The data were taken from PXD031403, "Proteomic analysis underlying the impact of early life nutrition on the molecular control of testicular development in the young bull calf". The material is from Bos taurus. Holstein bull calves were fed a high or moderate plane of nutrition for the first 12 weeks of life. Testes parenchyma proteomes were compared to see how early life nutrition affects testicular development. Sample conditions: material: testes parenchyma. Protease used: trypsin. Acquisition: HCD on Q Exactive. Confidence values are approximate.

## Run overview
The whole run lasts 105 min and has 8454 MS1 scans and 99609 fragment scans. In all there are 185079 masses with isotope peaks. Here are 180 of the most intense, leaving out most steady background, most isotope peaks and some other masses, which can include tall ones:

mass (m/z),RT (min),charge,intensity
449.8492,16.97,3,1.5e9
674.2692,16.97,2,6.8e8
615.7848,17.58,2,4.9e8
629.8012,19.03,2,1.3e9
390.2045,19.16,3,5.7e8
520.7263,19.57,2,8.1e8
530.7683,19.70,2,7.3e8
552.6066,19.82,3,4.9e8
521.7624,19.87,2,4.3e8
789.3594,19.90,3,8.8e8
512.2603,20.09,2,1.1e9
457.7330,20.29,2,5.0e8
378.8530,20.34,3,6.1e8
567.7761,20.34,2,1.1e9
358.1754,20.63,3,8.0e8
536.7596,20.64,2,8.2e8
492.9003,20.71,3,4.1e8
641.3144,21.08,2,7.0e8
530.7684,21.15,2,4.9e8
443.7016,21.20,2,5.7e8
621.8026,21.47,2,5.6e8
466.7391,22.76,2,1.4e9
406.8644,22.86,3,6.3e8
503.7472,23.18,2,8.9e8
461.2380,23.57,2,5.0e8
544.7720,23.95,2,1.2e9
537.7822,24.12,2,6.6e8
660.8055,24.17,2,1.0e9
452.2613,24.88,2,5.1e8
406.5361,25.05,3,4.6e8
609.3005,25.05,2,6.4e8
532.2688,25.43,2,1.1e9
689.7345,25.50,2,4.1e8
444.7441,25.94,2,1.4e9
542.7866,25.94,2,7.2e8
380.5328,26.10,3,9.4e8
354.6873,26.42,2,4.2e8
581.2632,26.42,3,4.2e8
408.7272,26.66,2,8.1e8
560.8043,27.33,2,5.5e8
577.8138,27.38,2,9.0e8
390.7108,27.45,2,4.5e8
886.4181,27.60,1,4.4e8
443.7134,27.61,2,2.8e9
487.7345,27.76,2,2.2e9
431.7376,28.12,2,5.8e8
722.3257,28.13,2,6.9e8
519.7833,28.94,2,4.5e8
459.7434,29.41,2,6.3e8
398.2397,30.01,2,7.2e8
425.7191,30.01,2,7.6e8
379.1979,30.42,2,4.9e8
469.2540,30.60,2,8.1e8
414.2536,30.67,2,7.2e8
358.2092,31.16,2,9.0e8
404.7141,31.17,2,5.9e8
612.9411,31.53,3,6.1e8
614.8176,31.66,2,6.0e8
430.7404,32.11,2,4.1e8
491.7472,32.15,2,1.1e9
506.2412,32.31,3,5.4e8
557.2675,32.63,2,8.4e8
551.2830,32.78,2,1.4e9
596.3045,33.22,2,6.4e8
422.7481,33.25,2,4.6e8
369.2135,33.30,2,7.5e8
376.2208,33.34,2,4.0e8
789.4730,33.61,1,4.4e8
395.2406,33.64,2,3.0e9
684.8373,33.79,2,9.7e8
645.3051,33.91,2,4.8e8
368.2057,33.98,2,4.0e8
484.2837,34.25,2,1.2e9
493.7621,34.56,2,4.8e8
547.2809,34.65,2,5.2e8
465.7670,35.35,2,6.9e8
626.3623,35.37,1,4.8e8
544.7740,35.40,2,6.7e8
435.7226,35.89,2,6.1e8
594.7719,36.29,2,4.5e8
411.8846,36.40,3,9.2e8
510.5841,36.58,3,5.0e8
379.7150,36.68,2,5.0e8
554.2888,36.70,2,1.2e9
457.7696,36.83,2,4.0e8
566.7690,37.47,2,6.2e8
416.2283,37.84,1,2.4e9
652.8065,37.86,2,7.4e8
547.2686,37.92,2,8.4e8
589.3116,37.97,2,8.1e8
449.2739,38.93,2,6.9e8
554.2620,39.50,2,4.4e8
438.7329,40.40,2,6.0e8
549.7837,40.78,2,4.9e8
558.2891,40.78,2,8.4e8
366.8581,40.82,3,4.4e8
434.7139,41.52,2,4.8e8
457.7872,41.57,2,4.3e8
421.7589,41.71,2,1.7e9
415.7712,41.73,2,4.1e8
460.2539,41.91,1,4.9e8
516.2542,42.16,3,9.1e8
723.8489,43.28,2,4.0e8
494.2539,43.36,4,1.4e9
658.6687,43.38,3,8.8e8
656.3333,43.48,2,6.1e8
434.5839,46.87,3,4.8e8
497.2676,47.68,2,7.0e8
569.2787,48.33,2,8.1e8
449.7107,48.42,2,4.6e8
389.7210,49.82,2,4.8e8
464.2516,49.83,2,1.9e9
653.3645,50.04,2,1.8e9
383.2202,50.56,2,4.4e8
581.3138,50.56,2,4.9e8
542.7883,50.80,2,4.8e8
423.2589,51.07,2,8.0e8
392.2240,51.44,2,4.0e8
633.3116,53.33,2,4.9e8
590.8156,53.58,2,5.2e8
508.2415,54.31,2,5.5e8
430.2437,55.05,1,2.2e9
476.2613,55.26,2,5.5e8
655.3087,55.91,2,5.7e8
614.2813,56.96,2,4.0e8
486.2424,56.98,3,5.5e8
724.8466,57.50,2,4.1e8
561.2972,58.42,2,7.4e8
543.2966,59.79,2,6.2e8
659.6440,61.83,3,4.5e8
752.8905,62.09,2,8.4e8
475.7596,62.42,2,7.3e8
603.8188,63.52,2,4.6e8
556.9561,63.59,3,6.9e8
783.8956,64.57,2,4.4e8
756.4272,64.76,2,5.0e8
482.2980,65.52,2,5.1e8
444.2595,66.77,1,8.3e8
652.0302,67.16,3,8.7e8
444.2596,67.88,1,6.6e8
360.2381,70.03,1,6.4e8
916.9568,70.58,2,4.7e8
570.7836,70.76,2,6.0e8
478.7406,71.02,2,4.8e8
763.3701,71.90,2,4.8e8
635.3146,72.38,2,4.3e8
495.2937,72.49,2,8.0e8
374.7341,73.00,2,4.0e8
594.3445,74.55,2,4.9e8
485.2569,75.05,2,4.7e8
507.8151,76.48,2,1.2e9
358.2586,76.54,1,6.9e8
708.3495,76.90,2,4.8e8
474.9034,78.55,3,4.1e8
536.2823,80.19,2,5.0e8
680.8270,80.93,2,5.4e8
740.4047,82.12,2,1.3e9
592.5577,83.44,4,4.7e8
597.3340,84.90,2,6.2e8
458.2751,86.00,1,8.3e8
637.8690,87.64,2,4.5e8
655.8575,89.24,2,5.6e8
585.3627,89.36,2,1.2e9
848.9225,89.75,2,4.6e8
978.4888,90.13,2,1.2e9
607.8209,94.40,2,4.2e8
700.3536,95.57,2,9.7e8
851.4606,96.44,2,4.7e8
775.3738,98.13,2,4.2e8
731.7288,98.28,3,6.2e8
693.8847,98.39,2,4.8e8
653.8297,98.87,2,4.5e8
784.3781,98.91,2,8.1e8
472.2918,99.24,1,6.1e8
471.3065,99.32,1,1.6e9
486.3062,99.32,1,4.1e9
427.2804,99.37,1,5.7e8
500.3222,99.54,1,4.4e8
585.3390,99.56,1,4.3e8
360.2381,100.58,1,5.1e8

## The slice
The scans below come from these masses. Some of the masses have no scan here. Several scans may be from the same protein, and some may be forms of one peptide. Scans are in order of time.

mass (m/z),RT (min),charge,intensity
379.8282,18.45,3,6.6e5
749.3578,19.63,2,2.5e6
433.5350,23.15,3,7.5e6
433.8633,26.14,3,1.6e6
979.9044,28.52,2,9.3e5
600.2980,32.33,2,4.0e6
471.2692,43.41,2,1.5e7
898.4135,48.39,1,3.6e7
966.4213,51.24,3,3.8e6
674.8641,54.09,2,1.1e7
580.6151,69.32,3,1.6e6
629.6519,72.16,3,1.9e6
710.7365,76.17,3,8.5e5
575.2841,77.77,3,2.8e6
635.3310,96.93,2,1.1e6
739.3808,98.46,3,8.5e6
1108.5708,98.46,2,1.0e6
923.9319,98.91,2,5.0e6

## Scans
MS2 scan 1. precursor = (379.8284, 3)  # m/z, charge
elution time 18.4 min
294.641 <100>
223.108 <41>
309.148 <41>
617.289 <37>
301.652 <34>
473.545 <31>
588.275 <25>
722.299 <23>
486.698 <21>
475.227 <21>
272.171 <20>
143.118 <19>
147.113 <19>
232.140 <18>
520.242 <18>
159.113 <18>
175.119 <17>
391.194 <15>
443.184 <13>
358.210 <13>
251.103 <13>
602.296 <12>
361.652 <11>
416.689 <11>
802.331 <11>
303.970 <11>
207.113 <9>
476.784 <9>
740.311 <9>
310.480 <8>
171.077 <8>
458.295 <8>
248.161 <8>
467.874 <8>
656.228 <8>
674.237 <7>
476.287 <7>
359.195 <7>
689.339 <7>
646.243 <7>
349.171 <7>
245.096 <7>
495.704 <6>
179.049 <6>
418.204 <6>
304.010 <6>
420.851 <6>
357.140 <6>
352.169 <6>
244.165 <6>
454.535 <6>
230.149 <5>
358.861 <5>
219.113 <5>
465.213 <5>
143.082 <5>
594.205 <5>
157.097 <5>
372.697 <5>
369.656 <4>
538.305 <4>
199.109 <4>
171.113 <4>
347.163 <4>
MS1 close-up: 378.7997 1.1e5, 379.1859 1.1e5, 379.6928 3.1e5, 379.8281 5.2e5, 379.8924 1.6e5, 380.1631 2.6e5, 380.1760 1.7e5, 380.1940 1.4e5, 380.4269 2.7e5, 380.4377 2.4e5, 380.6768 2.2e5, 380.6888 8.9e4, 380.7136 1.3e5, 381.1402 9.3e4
Proposed peptides: no reliable match

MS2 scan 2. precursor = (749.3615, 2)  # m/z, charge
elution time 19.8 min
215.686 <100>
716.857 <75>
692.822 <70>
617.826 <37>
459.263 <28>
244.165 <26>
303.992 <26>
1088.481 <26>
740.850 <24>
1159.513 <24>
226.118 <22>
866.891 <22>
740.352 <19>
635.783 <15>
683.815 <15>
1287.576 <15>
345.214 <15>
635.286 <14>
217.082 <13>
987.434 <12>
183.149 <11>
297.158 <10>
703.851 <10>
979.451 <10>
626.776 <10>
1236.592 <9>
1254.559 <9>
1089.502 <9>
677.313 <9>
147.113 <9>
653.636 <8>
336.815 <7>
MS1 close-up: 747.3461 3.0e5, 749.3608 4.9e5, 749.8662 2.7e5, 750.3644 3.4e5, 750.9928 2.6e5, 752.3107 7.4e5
Proposed peptides:
- LPQATSSHSEDTPK: 99%
Protein: Death domain-associated protein 6 (DAXX, Q1RMS3)
Peak annotations:
ion	m/z
y1	147.113
a2	183.149
SE internal	217.082
PQ internal	226.118
y2	244.165
y3	345.214
y12-H2O++	635.286
y12-NH3++	635.783
y13-H2O++	683.815
y13++	692.822
prec-H2O++	740.352
prec-NH3++	740.850
y9	987.434
y10	1088.481
y11	1159.513
b12	1254.559
y12	1287.576

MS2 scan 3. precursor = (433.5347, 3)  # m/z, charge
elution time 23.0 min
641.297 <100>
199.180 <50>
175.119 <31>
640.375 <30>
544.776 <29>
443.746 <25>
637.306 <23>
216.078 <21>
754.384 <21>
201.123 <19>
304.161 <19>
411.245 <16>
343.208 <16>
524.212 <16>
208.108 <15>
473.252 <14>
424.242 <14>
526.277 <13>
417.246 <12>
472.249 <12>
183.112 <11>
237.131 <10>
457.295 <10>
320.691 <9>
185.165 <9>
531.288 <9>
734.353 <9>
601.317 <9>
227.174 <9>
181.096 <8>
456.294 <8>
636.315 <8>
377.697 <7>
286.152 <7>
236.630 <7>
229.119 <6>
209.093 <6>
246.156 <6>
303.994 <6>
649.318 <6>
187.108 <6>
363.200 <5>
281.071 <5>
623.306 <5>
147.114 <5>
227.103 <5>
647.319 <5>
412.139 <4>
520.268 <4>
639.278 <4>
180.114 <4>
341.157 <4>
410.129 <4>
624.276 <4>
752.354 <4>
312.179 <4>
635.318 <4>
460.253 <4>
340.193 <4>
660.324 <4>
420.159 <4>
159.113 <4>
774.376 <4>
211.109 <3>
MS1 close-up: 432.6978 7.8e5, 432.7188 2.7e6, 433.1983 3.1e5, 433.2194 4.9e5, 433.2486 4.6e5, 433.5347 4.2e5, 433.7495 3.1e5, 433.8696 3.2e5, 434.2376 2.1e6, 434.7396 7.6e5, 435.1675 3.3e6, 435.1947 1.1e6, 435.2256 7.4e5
Proposed peptides:
- NC[+57.0215]HLNENIER: 90%
Protein: Isopentenyl-diphosphate Delta-isomerase 1 (IDI1, Q1LZ95)
Peak annotations:
ion	m/z
y1	175.119
y2-H2O	286.152
y2	304.161
b3	412.139
y3	417.246
y4	531.288
y5	660.324
y6	774.376

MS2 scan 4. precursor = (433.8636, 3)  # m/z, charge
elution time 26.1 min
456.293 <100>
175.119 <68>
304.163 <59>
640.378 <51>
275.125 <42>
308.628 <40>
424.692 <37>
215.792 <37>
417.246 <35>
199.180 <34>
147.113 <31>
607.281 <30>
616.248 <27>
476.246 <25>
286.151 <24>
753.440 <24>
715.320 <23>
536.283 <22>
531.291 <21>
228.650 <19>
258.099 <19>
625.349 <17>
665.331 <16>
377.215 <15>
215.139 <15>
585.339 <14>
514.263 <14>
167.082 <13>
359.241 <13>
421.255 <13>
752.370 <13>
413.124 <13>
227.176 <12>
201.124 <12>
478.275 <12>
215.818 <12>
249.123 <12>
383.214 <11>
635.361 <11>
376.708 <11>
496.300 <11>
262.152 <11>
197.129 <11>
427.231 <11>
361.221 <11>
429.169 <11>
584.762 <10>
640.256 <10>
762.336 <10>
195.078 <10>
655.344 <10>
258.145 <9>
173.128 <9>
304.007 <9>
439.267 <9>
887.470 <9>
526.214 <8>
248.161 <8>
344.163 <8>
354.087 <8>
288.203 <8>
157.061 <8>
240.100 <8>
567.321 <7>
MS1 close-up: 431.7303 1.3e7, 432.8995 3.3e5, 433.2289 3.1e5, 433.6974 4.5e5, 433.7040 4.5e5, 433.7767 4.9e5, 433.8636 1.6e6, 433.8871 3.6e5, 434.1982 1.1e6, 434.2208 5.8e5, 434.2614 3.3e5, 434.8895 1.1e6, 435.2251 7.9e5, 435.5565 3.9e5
Against scan 3, this peptide measures about 0.99 Da heavier. The peaks in common include scan 3's y1, y2, y3 and y4. Moved by the same mass: scan 3's b3 to 413.124.
Proposed peptides:
- N[+0.9840]C[+57.0215]HLNENIER: 98%
Protein: Isopentenyl-diphosphate Delta-isomerase 1 (IDI1, Q1LZ95)
Peak annotations:
ion	m/z
y1	175.119
y2-H2O	286.151
y2	304.163
b3	413.124
y3	417.246
y4-NH3	514.263
b4	526.214
y4	531.291
b5	640.256
y7	887.470

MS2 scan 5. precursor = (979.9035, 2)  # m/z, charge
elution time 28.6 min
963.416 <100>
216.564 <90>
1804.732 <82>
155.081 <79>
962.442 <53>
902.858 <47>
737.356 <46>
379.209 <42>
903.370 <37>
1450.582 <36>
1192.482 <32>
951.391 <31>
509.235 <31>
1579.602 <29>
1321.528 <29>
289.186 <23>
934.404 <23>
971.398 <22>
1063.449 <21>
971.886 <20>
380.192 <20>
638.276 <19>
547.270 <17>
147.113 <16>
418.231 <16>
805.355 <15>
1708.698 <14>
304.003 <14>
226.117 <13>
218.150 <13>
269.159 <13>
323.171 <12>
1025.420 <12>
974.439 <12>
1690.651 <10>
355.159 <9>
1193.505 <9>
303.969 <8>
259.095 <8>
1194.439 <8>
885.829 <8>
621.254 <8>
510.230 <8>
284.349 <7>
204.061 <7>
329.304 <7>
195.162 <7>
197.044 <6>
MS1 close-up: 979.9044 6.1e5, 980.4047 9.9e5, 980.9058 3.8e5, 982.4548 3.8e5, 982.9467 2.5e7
Proposed peptides:
- GPPQEEEEEEEEEEAAK: 99%
Protein: Hepatoma-derived growth factor (HDGF, Q9XSK7)
Peak annotations:
ion	m/z
y1	147.113
b2	155.081
y2	218.150
PQ internal	226.117
y3	289.186
PPQ internal	323.171
PQE internal	355.159
b4	380.192
y4	418.231
b5	509.235
y5	547.270
b6-NH3	621.254
b6	638.276
y7	805.355
y15++	902.858
y8	934.404
y16++	951.391
prec-NH3++	971.398
y9	1063.449
y10	1192.482
y11	1321.528
y12	1450.582
y13	1579.602
y14-NH3	1690.651
y15	1804.732

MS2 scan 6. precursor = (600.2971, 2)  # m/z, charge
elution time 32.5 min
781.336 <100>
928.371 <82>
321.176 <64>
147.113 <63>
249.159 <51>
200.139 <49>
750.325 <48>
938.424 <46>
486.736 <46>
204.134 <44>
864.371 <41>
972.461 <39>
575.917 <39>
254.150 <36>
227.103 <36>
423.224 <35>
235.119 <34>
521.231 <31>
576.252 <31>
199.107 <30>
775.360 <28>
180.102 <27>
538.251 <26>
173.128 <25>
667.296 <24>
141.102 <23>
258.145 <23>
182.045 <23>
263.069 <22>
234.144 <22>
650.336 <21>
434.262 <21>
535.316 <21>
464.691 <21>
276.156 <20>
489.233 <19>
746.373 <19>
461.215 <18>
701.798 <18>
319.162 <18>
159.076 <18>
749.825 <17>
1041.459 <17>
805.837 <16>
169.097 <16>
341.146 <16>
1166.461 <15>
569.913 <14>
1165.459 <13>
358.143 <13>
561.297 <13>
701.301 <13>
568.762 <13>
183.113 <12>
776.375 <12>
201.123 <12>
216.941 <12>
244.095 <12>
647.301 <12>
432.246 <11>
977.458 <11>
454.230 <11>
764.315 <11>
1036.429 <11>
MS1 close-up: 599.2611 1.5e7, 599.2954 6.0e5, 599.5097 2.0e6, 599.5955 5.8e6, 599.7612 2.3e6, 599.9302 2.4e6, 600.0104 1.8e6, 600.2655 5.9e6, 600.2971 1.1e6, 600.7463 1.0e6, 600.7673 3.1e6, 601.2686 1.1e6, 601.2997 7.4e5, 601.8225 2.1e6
Proposed peptides:
- NIPEVAEN[+0.9840]GAGK: 75%
Protein: Protein GOLM2 (GOLM2, A2VE10), if the peptide is right
Peak annotations:
ion	m/z
y1	147.113
a2	200.139
y2	204.134
y3-NH3	258.145
b4	454.230
y10++	486.736
y7	647.301
y8	746.373
y10	972.461

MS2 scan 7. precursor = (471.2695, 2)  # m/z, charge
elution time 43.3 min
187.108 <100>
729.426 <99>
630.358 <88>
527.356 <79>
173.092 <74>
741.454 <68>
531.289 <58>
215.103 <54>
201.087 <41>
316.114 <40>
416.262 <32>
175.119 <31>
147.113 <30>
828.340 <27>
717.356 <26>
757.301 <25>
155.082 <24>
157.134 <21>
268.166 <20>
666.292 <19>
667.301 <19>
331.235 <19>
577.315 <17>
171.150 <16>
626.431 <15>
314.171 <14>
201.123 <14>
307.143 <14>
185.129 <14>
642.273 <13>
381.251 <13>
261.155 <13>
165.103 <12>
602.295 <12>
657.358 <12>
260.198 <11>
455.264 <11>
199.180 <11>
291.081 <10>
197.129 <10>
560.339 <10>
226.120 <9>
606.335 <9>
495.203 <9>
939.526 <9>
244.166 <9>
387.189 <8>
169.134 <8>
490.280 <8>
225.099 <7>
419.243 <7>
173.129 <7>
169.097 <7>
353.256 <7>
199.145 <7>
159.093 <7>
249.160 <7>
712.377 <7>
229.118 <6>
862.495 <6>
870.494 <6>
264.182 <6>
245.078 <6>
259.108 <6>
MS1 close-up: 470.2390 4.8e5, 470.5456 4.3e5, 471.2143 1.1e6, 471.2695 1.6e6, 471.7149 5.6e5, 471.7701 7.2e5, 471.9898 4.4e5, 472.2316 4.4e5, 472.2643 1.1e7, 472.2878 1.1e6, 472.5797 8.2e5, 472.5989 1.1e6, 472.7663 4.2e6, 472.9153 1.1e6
Proposed peptides:
- AEDVPVALK: 99%
Protein: Protein GOLM2 (GOLM2, A2VE10)
Peak annotations:
ion	m/z
y1	147.113
a2	173.092
b2	201.087
y2	260.198
y5++	264.182
PVA internal	268.166
b3	316.114
y3	331.235
PVAL internal	381.251
y5	527.356
y6	626.431
y7	741.454
y8	870.494
Another precursor seems to contribute: IADFGMC[+57.0215]K (2+, m/z 471.21): b2 185.129, y2 307.143, y4 495.203, y5 642.273, y6 757.301, y7 828.340

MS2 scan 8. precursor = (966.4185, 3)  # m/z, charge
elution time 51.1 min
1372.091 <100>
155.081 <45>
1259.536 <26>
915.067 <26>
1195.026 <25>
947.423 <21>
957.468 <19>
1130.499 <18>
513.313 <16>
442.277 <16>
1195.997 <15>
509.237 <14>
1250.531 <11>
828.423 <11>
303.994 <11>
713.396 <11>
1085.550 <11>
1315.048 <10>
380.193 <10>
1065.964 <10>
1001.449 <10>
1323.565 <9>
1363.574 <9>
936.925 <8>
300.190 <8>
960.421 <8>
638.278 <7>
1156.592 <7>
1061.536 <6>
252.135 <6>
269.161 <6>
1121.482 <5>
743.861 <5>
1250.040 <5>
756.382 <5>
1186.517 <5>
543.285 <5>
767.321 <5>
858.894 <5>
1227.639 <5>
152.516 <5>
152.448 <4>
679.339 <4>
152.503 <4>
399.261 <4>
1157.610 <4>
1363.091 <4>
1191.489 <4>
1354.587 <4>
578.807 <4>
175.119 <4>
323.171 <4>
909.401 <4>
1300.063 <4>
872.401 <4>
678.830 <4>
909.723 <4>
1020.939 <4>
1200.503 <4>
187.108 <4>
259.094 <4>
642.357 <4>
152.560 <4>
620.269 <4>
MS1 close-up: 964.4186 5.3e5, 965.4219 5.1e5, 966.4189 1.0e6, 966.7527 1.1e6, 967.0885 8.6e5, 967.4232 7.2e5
Relative to scan 5, this peptide measures about 938.44 Da heavier. Recurring here: scan 5's b2, b4, b5 and b6. Shifted by that mass, divided by the ion's charge: that scan's y1 to 1085.550 (y10 here), y2 to 1156.592 (y11 here), y3 to 1227.639 (y12 here), y15++ to 1372.091 (y24++ here).
Proposed peptides:
- GPPQEEEEEEEEEEAAKEDAEAPGLR: 99%
Protein: Hepatoma-derived growth factor (HDGF, Q9XSK7)
Peak annotations:
ion	m/z
b2	155.081
y1	175.119
b3	252.135
EE internal	259.094
PPQ internal	323.171
b4	380.193
y4	442.277
b5	509.237
y5	513.313
y10++	543.285
y11++	578.807
b6-H2O	620.269
b6	638.278
y6	642.357
y7	713.396
b7	767.321
y8	828.423
y16++	872.401
y24+++	915.067
y17++	936.925
y9	957.468
prec-H2O+++	960.421
y18++	1001.449
y19++	1065.964
y10	1085.550
y20-H2O++	1121.482
y20++	1130.499
y11	1156.592
y21++	1195.026
y12	1227.639
y22-H2O++	1250.531
y22++	1259.536
y23-NH3++	1315.048
y23++	1323.565
y24-H2O++	1363.091
y24-NH3++	1363.574
y24++	1372.091

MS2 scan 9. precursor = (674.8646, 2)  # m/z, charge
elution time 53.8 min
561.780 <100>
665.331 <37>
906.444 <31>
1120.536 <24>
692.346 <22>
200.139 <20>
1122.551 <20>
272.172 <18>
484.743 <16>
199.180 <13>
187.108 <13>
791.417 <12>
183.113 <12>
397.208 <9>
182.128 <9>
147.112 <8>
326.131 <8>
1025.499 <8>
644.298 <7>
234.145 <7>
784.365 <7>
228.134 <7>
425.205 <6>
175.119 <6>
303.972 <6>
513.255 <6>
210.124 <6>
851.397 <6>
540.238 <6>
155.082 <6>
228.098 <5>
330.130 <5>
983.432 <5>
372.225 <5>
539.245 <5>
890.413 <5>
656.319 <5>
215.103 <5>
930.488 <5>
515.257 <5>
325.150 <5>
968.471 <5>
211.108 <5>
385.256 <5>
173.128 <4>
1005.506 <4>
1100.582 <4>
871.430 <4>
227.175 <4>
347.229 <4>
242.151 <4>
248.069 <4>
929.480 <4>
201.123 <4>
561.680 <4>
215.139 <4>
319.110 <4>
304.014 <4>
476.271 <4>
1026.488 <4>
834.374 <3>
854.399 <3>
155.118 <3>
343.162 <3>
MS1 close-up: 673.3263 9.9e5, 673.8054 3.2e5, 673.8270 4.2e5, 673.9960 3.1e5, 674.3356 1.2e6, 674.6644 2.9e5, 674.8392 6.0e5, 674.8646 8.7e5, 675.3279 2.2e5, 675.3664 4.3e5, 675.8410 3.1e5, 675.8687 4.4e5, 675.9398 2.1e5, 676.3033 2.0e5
Proposed peptides:
- LIPGPNLENEPR: 99%
Protein: Protein GOLM2 (GOLM2, A2VE10)
Peak annotations:
ion	m/z
y1	175.119
a2	199.180
b2	227.175
y2	272.172
y8++	484.743
y9++	513.255
y4	515.257
y10++	561.780
y5	644.298
y7-NH3	854.399
y7	871.430
y8	968.471
y9	1025.499
y10	1122.551
Another precursor seems to contribute: QVDVDVSEELSK (2+, m/z 674.34): y1 147.112, b2 228.134, y2 234.145, b3 343.162, y3 347.229, y4 476.271, y6 692.346, y7 791.417, y8 906.444, y9 1005.506, y10 1120.536

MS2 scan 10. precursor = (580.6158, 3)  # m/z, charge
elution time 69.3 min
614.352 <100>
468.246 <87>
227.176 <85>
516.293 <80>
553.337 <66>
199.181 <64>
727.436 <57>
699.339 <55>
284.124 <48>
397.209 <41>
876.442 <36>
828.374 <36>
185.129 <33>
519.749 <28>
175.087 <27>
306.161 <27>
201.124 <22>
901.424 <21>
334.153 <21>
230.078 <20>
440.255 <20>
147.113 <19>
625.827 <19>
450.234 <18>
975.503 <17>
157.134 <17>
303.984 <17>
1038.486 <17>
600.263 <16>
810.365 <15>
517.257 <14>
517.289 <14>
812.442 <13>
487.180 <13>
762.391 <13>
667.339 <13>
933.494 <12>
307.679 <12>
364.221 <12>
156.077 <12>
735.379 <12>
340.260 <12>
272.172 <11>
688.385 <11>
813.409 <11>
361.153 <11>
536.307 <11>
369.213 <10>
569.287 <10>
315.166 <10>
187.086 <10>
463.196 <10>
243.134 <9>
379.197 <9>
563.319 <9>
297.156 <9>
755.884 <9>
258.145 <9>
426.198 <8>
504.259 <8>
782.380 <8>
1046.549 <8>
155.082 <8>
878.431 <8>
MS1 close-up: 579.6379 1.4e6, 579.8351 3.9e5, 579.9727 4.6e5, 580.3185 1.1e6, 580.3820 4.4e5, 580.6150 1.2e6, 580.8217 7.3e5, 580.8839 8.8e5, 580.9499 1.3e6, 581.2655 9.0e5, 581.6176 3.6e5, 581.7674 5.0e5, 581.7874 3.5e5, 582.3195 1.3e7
Proposed peptides:
- GGDLM[+15.9949]LVHYEGYLEK: 90%
Protein: peptidylprolyl isomerase (FKBP14, A0A3Q1LWI1)
Peak annotations:
ion	m/z
y1	147.113
b3	230.078
y2-H2O	258.145
b5-CH4SO	426.198
y12+++	504.259
y8++	519.749
y9++	569.287
y10++	625.827
y11-CH4SO++	667.339
y11++	699.339
y12++	755.884
y13++	813.409
y7	901.424
y8	1038.486

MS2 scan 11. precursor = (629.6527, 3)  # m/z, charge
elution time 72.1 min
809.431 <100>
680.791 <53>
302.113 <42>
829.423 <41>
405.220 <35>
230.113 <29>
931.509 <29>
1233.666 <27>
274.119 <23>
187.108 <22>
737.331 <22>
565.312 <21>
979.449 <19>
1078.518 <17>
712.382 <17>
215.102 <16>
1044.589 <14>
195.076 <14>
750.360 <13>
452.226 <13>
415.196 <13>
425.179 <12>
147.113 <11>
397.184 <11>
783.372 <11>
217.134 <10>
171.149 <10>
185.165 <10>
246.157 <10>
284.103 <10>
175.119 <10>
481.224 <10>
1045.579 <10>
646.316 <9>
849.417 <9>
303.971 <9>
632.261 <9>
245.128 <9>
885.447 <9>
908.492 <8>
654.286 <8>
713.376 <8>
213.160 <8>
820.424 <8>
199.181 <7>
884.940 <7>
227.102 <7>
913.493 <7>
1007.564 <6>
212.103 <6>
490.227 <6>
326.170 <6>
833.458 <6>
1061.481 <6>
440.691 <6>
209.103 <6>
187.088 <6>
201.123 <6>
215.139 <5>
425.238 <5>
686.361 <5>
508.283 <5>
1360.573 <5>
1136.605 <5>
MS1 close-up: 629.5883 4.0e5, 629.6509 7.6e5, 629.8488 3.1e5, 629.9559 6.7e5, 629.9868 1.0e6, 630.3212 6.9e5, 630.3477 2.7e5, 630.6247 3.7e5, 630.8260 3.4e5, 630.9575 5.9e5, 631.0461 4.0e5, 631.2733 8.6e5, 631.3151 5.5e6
Proposed peptides:
- TQTADHPEVVPFLYNR: 99%
Protein: Death domain-associated protein 6 (DAXX, Q1RMS3)
Peak annotations:
ion	m/z
y1	175.119
b2-H2O	212.103
PF-CO internal	217.134
PE internal	227.102
b2	230.113
PF internal	245.128
PEV internal	326.170
y6++	405.220
TADH internal	425.179
PEVV internal	425.238
b8++	440.691
y3	452.226
b9-H2O++	481.224
b9++	490.227
y4	565.312
b6	654.286
y5	712.382
y6	809.431
y14-H2O++	820.424
y14++	829.423
y15-NH3++	884.940
y15-NH3++ isotope	885.447
y7	908.492
b9	979.449
y8	1007.564
b10-NH3	1061.481
b10	1078.518
y9	1136.605
y10	1233.666
Another precursor seems to contribute: DWILPSDYDHAEAEAR (3+, m/z 629.96): y2 246.157, b2 302.113, b3 415.196, y6 646.316, y7 783.372, y12 1360.573

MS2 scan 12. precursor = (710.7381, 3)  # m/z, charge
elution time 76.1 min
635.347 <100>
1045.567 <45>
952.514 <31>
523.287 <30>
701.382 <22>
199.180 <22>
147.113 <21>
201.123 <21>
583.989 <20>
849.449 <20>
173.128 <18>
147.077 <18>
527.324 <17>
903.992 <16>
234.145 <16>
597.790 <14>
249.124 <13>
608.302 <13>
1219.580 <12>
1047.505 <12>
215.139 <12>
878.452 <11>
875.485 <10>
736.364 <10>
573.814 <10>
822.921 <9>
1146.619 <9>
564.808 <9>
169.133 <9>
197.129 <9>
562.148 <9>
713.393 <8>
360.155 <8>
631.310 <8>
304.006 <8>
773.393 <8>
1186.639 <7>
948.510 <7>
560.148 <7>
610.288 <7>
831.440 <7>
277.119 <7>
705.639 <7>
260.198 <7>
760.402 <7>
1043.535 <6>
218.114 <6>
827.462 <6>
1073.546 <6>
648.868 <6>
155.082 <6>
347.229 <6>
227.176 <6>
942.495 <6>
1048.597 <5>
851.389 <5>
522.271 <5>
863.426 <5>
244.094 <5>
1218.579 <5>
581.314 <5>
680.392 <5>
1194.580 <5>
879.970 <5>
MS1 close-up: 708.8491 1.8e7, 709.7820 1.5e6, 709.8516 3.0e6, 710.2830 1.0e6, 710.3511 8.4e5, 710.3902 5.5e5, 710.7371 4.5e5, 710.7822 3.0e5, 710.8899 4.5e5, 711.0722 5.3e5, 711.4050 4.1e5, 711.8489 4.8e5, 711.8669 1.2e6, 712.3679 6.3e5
Compared with scan 9, the neutral mass is about 781.48 Da heavier. Recurring here: scan 9's b2. Moved by the same mass, divided by the ion's charge: that scan's y8++ to 875.485 (y15++ here), y9++ to 903.992 (y16++ here), y10++ to 952.514 (y17++ here).
Proposed peptides:
- LIPGPNLENEPRIQAEVLK: 99%
Protein: Protein GOLM2 (GOLM2, A2VE10)
Peak annotations:
ion	m/z
y1	147.113
a2	199.180
b2	227.176
y2	260.198
y9++	527.324
y17+++	635.347
y11++	648.868
y12++	713.393
y15++	875.485
y16++	903.992
b9	948.510
y17++	952.514

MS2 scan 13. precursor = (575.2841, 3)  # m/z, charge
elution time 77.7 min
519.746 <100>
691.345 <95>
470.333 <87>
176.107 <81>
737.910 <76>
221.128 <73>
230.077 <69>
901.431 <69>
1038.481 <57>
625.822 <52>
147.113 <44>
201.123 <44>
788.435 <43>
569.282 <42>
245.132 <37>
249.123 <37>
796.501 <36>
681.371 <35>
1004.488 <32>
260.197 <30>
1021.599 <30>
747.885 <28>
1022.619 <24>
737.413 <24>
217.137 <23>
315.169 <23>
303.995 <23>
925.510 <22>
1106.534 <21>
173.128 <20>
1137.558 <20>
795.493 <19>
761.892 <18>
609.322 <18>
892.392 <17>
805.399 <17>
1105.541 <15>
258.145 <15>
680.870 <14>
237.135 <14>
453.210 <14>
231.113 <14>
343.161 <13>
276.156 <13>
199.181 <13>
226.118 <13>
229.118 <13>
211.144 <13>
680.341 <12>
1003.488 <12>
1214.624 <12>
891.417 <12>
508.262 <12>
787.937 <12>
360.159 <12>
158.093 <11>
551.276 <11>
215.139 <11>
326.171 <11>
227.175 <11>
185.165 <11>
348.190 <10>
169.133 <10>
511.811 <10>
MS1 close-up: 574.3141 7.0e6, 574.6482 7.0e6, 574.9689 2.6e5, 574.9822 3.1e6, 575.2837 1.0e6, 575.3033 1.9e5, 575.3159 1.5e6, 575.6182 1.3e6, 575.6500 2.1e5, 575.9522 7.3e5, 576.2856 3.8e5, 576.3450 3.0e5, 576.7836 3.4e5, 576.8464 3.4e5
Compared with scan 10, the neutral mass is about 16.00 Da lighter. The peaks in common include that scan's b3, y1, y7, y8, y8++, y9++ and y10++. Moved by the same mass, divided by the ion's charge: scan 10's y11++ to 691.345, y12++ to 747.885, y13++ to 805.399.
Proposed peptides:
- GGDLMLVHYEGYLEK: 99%
Protein: peptidylprolyl isomerase (FKBP14, A0A3Q1LWI1)
Peak annotations:
ion	m/z
y1	147.113
b3	230.077
y2-H2O	258.145
y2	276.156
a4	315.169
b4	343.161
DLM internal	360.159
y8++	519.746
y9++	569.282
y5	609.322
y10++	625.822
y11++	691.345
y12++	747.885
y13++	805.399
y7	901.431
y8	1038.481
y9	1137.558

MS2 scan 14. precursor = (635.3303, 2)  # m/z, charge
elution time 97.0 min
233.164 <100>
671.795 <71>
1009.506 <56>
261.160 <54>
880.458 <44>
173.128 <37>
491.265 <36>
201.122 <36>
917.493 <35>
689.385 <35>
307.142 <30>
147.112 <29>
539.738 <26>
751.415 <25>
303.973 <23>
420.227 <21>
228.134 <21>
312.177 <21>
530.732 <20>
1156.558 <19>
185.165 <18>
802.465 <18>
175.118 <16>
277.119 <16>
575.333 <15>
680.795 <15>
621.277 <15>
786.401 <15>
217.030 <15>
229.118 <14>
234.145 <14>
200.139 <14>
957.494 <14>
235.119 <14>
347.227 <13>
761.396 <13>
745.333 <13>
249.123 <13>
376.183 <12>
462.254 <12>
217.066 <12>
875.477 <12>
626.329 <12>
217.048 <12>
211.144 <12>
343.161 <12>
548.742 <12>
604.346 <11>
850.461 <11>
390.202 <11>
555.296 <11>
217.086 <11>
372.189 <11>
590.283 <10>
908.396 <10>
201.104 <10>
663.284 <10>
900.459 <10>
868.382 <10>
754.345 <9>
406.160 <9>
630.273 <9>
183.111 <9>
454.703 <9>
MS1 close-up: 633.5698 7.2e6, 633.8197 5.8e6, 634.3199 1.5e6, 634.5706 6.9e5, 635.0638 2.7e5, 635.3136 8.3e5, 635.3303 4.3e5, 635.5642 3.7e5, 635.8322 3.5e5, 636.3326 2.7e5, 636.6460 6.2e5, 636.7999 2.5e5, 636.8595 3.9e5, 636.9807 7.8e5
Proposed peptides:
- LFEEFLALC[+57.0215]K: 99%
Protein: Death domain-associated protein 6 (DAXX, Q1RMS3)
Peak annotations:
ion	m/z
y1	147.112
a2	233.164
b2	261.160
y2	307.142
b3-H2O	372.189
b3	390.202
FEE internal	406.160
y3	420.227
y4	491.265
y5	604.346
prec-H2O++	626.329
y6	751.415
y7	880.458
y8	1009.506
y9	1156.558

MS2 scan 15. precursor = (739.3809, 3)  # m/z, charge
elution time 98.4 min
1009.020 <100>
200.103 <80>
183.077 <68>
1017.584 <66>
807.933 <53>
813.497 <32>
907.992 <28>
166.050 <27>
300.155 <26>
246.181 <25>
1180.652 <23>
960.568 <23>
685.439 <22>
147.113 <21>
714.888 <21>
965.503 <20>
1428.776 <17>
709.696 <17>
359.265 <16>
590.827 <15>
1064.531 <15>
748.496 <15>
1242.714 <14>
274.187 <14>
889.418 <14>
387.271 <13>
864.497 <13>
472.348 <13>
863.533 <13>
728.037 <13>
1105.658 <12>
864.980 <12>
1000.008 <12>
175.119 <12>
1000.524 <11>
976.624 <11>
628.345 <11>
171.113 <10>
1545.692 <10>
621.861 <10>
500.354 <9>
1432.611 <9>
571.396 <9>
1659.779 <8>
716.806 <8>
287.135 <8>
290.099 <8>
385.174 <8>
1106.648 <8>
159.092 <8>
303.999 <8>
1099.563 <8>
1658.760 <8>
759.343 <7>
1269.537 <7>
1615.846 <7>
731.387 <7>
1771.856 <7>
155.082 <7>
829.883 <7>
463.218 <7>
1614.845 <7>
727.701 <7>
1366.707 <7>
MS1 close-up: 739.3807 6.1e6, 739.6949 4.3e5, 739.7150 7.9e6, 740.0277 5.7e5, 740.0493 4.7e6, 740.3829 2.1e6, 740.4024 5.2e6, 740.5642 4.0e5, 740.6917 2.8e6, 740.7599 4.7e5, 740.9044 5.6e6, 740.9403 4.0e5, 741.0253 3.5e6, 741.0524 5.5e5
Proposed peptides:
- AQSDSIWGEHEIDYILLVK: 99%
Protein: Isopentenyl-diphosphate Delta-isomerase 1 (IDI1, Q1LZ95)
Peak annotations:
ion	m/z
y1	147.113
immonium W	159.092
b2-NH3	183.077
b2	200.103
y2	246.181
b3	287.135
SDS internal	290.099
y3	359.265
y4	472.348
y10++	621.861
y12++	714.888
y6	748.496
y13++	807.933
y7	863.533
y15++	907.992
y16++	965.503
y17-H2O++	1000.008
y17++	1009.020
y18-NH3++	1064.531
y9	1105.658
y10	1242.714
y12	1428.776
y13	1614.845
y13 isotope	1615.846

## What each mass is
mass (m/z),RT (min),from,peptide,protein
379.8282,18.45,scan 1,no label,-
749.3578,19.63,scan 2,LPQATSSHSEDTPK,DAXX
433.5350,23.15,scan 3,NC[+57.0215]HLNENIER,IDI1
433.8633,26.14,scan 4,N[+0.9840]C[+57.0215]HLNENIER,IDI1
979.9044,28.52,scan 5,GPPQEEEEEEEEEEAAK,HDGF
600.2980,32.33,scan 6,NIPEVAEN[+0.9840]GAGK (uncertain),"GOLM2, if the peptide is right"
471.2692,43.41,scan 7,AEDVPVALK,GOLM2
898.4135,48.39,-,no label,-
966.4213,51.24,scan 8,GPPQEEEEEEEEEEAAKEDAEAPGLR,HDGF
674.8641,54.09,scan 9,LIPGPNLENEPR,GOLM2
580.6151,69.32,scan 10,GGDLM[+15.9949]LVHYEGYLEK,FKBP14
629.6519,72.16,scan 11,TQTADHPEVVPFLYNR,DAXX
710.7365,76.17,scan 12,LIPGPNLENEPRIQAEVLK,GOLM2
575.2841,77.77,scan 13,GGDLMLVHYEGYLEK,FKBP14
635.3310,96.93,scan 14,LFEEFLALC[+57.0215]K,DAXX
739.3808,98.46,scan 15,AQSDSIWGEHEIDYILLVK,IDI1
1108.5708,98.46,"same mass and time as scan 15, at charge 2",AQSDSIWGEHEIDYILLVK,IDI1
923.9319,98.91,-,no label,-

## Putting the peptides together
- Scans 2, 11 and 14: 3 peptides of Death domain-associated protein 6 (DAXX, Q1RMS3). These scans cover residues 66-91 and 397-410 of its 748 residues.
- Scans 3, 4 and 15: 2 peptides of Isopentenyl-diphosphate Delta-isomerase 1 (IDI1, Q1LZ95). These scans cover residues 38-47 and 138-156 of its 227 residues.
- Scans 5 and 8: 2 peptides of Hepatoma-derived growth factor (HDGF, Q9XSK7). These scans cover residues 209-234 of its 239 residues.
- Scans 7, 9 and 12: 3 peptides of Protein GOLM2 (GOLM2, A2VE10). These scans cover residues 262-270 and 324-342 of its 380 residues. Scan 6 may belong here too.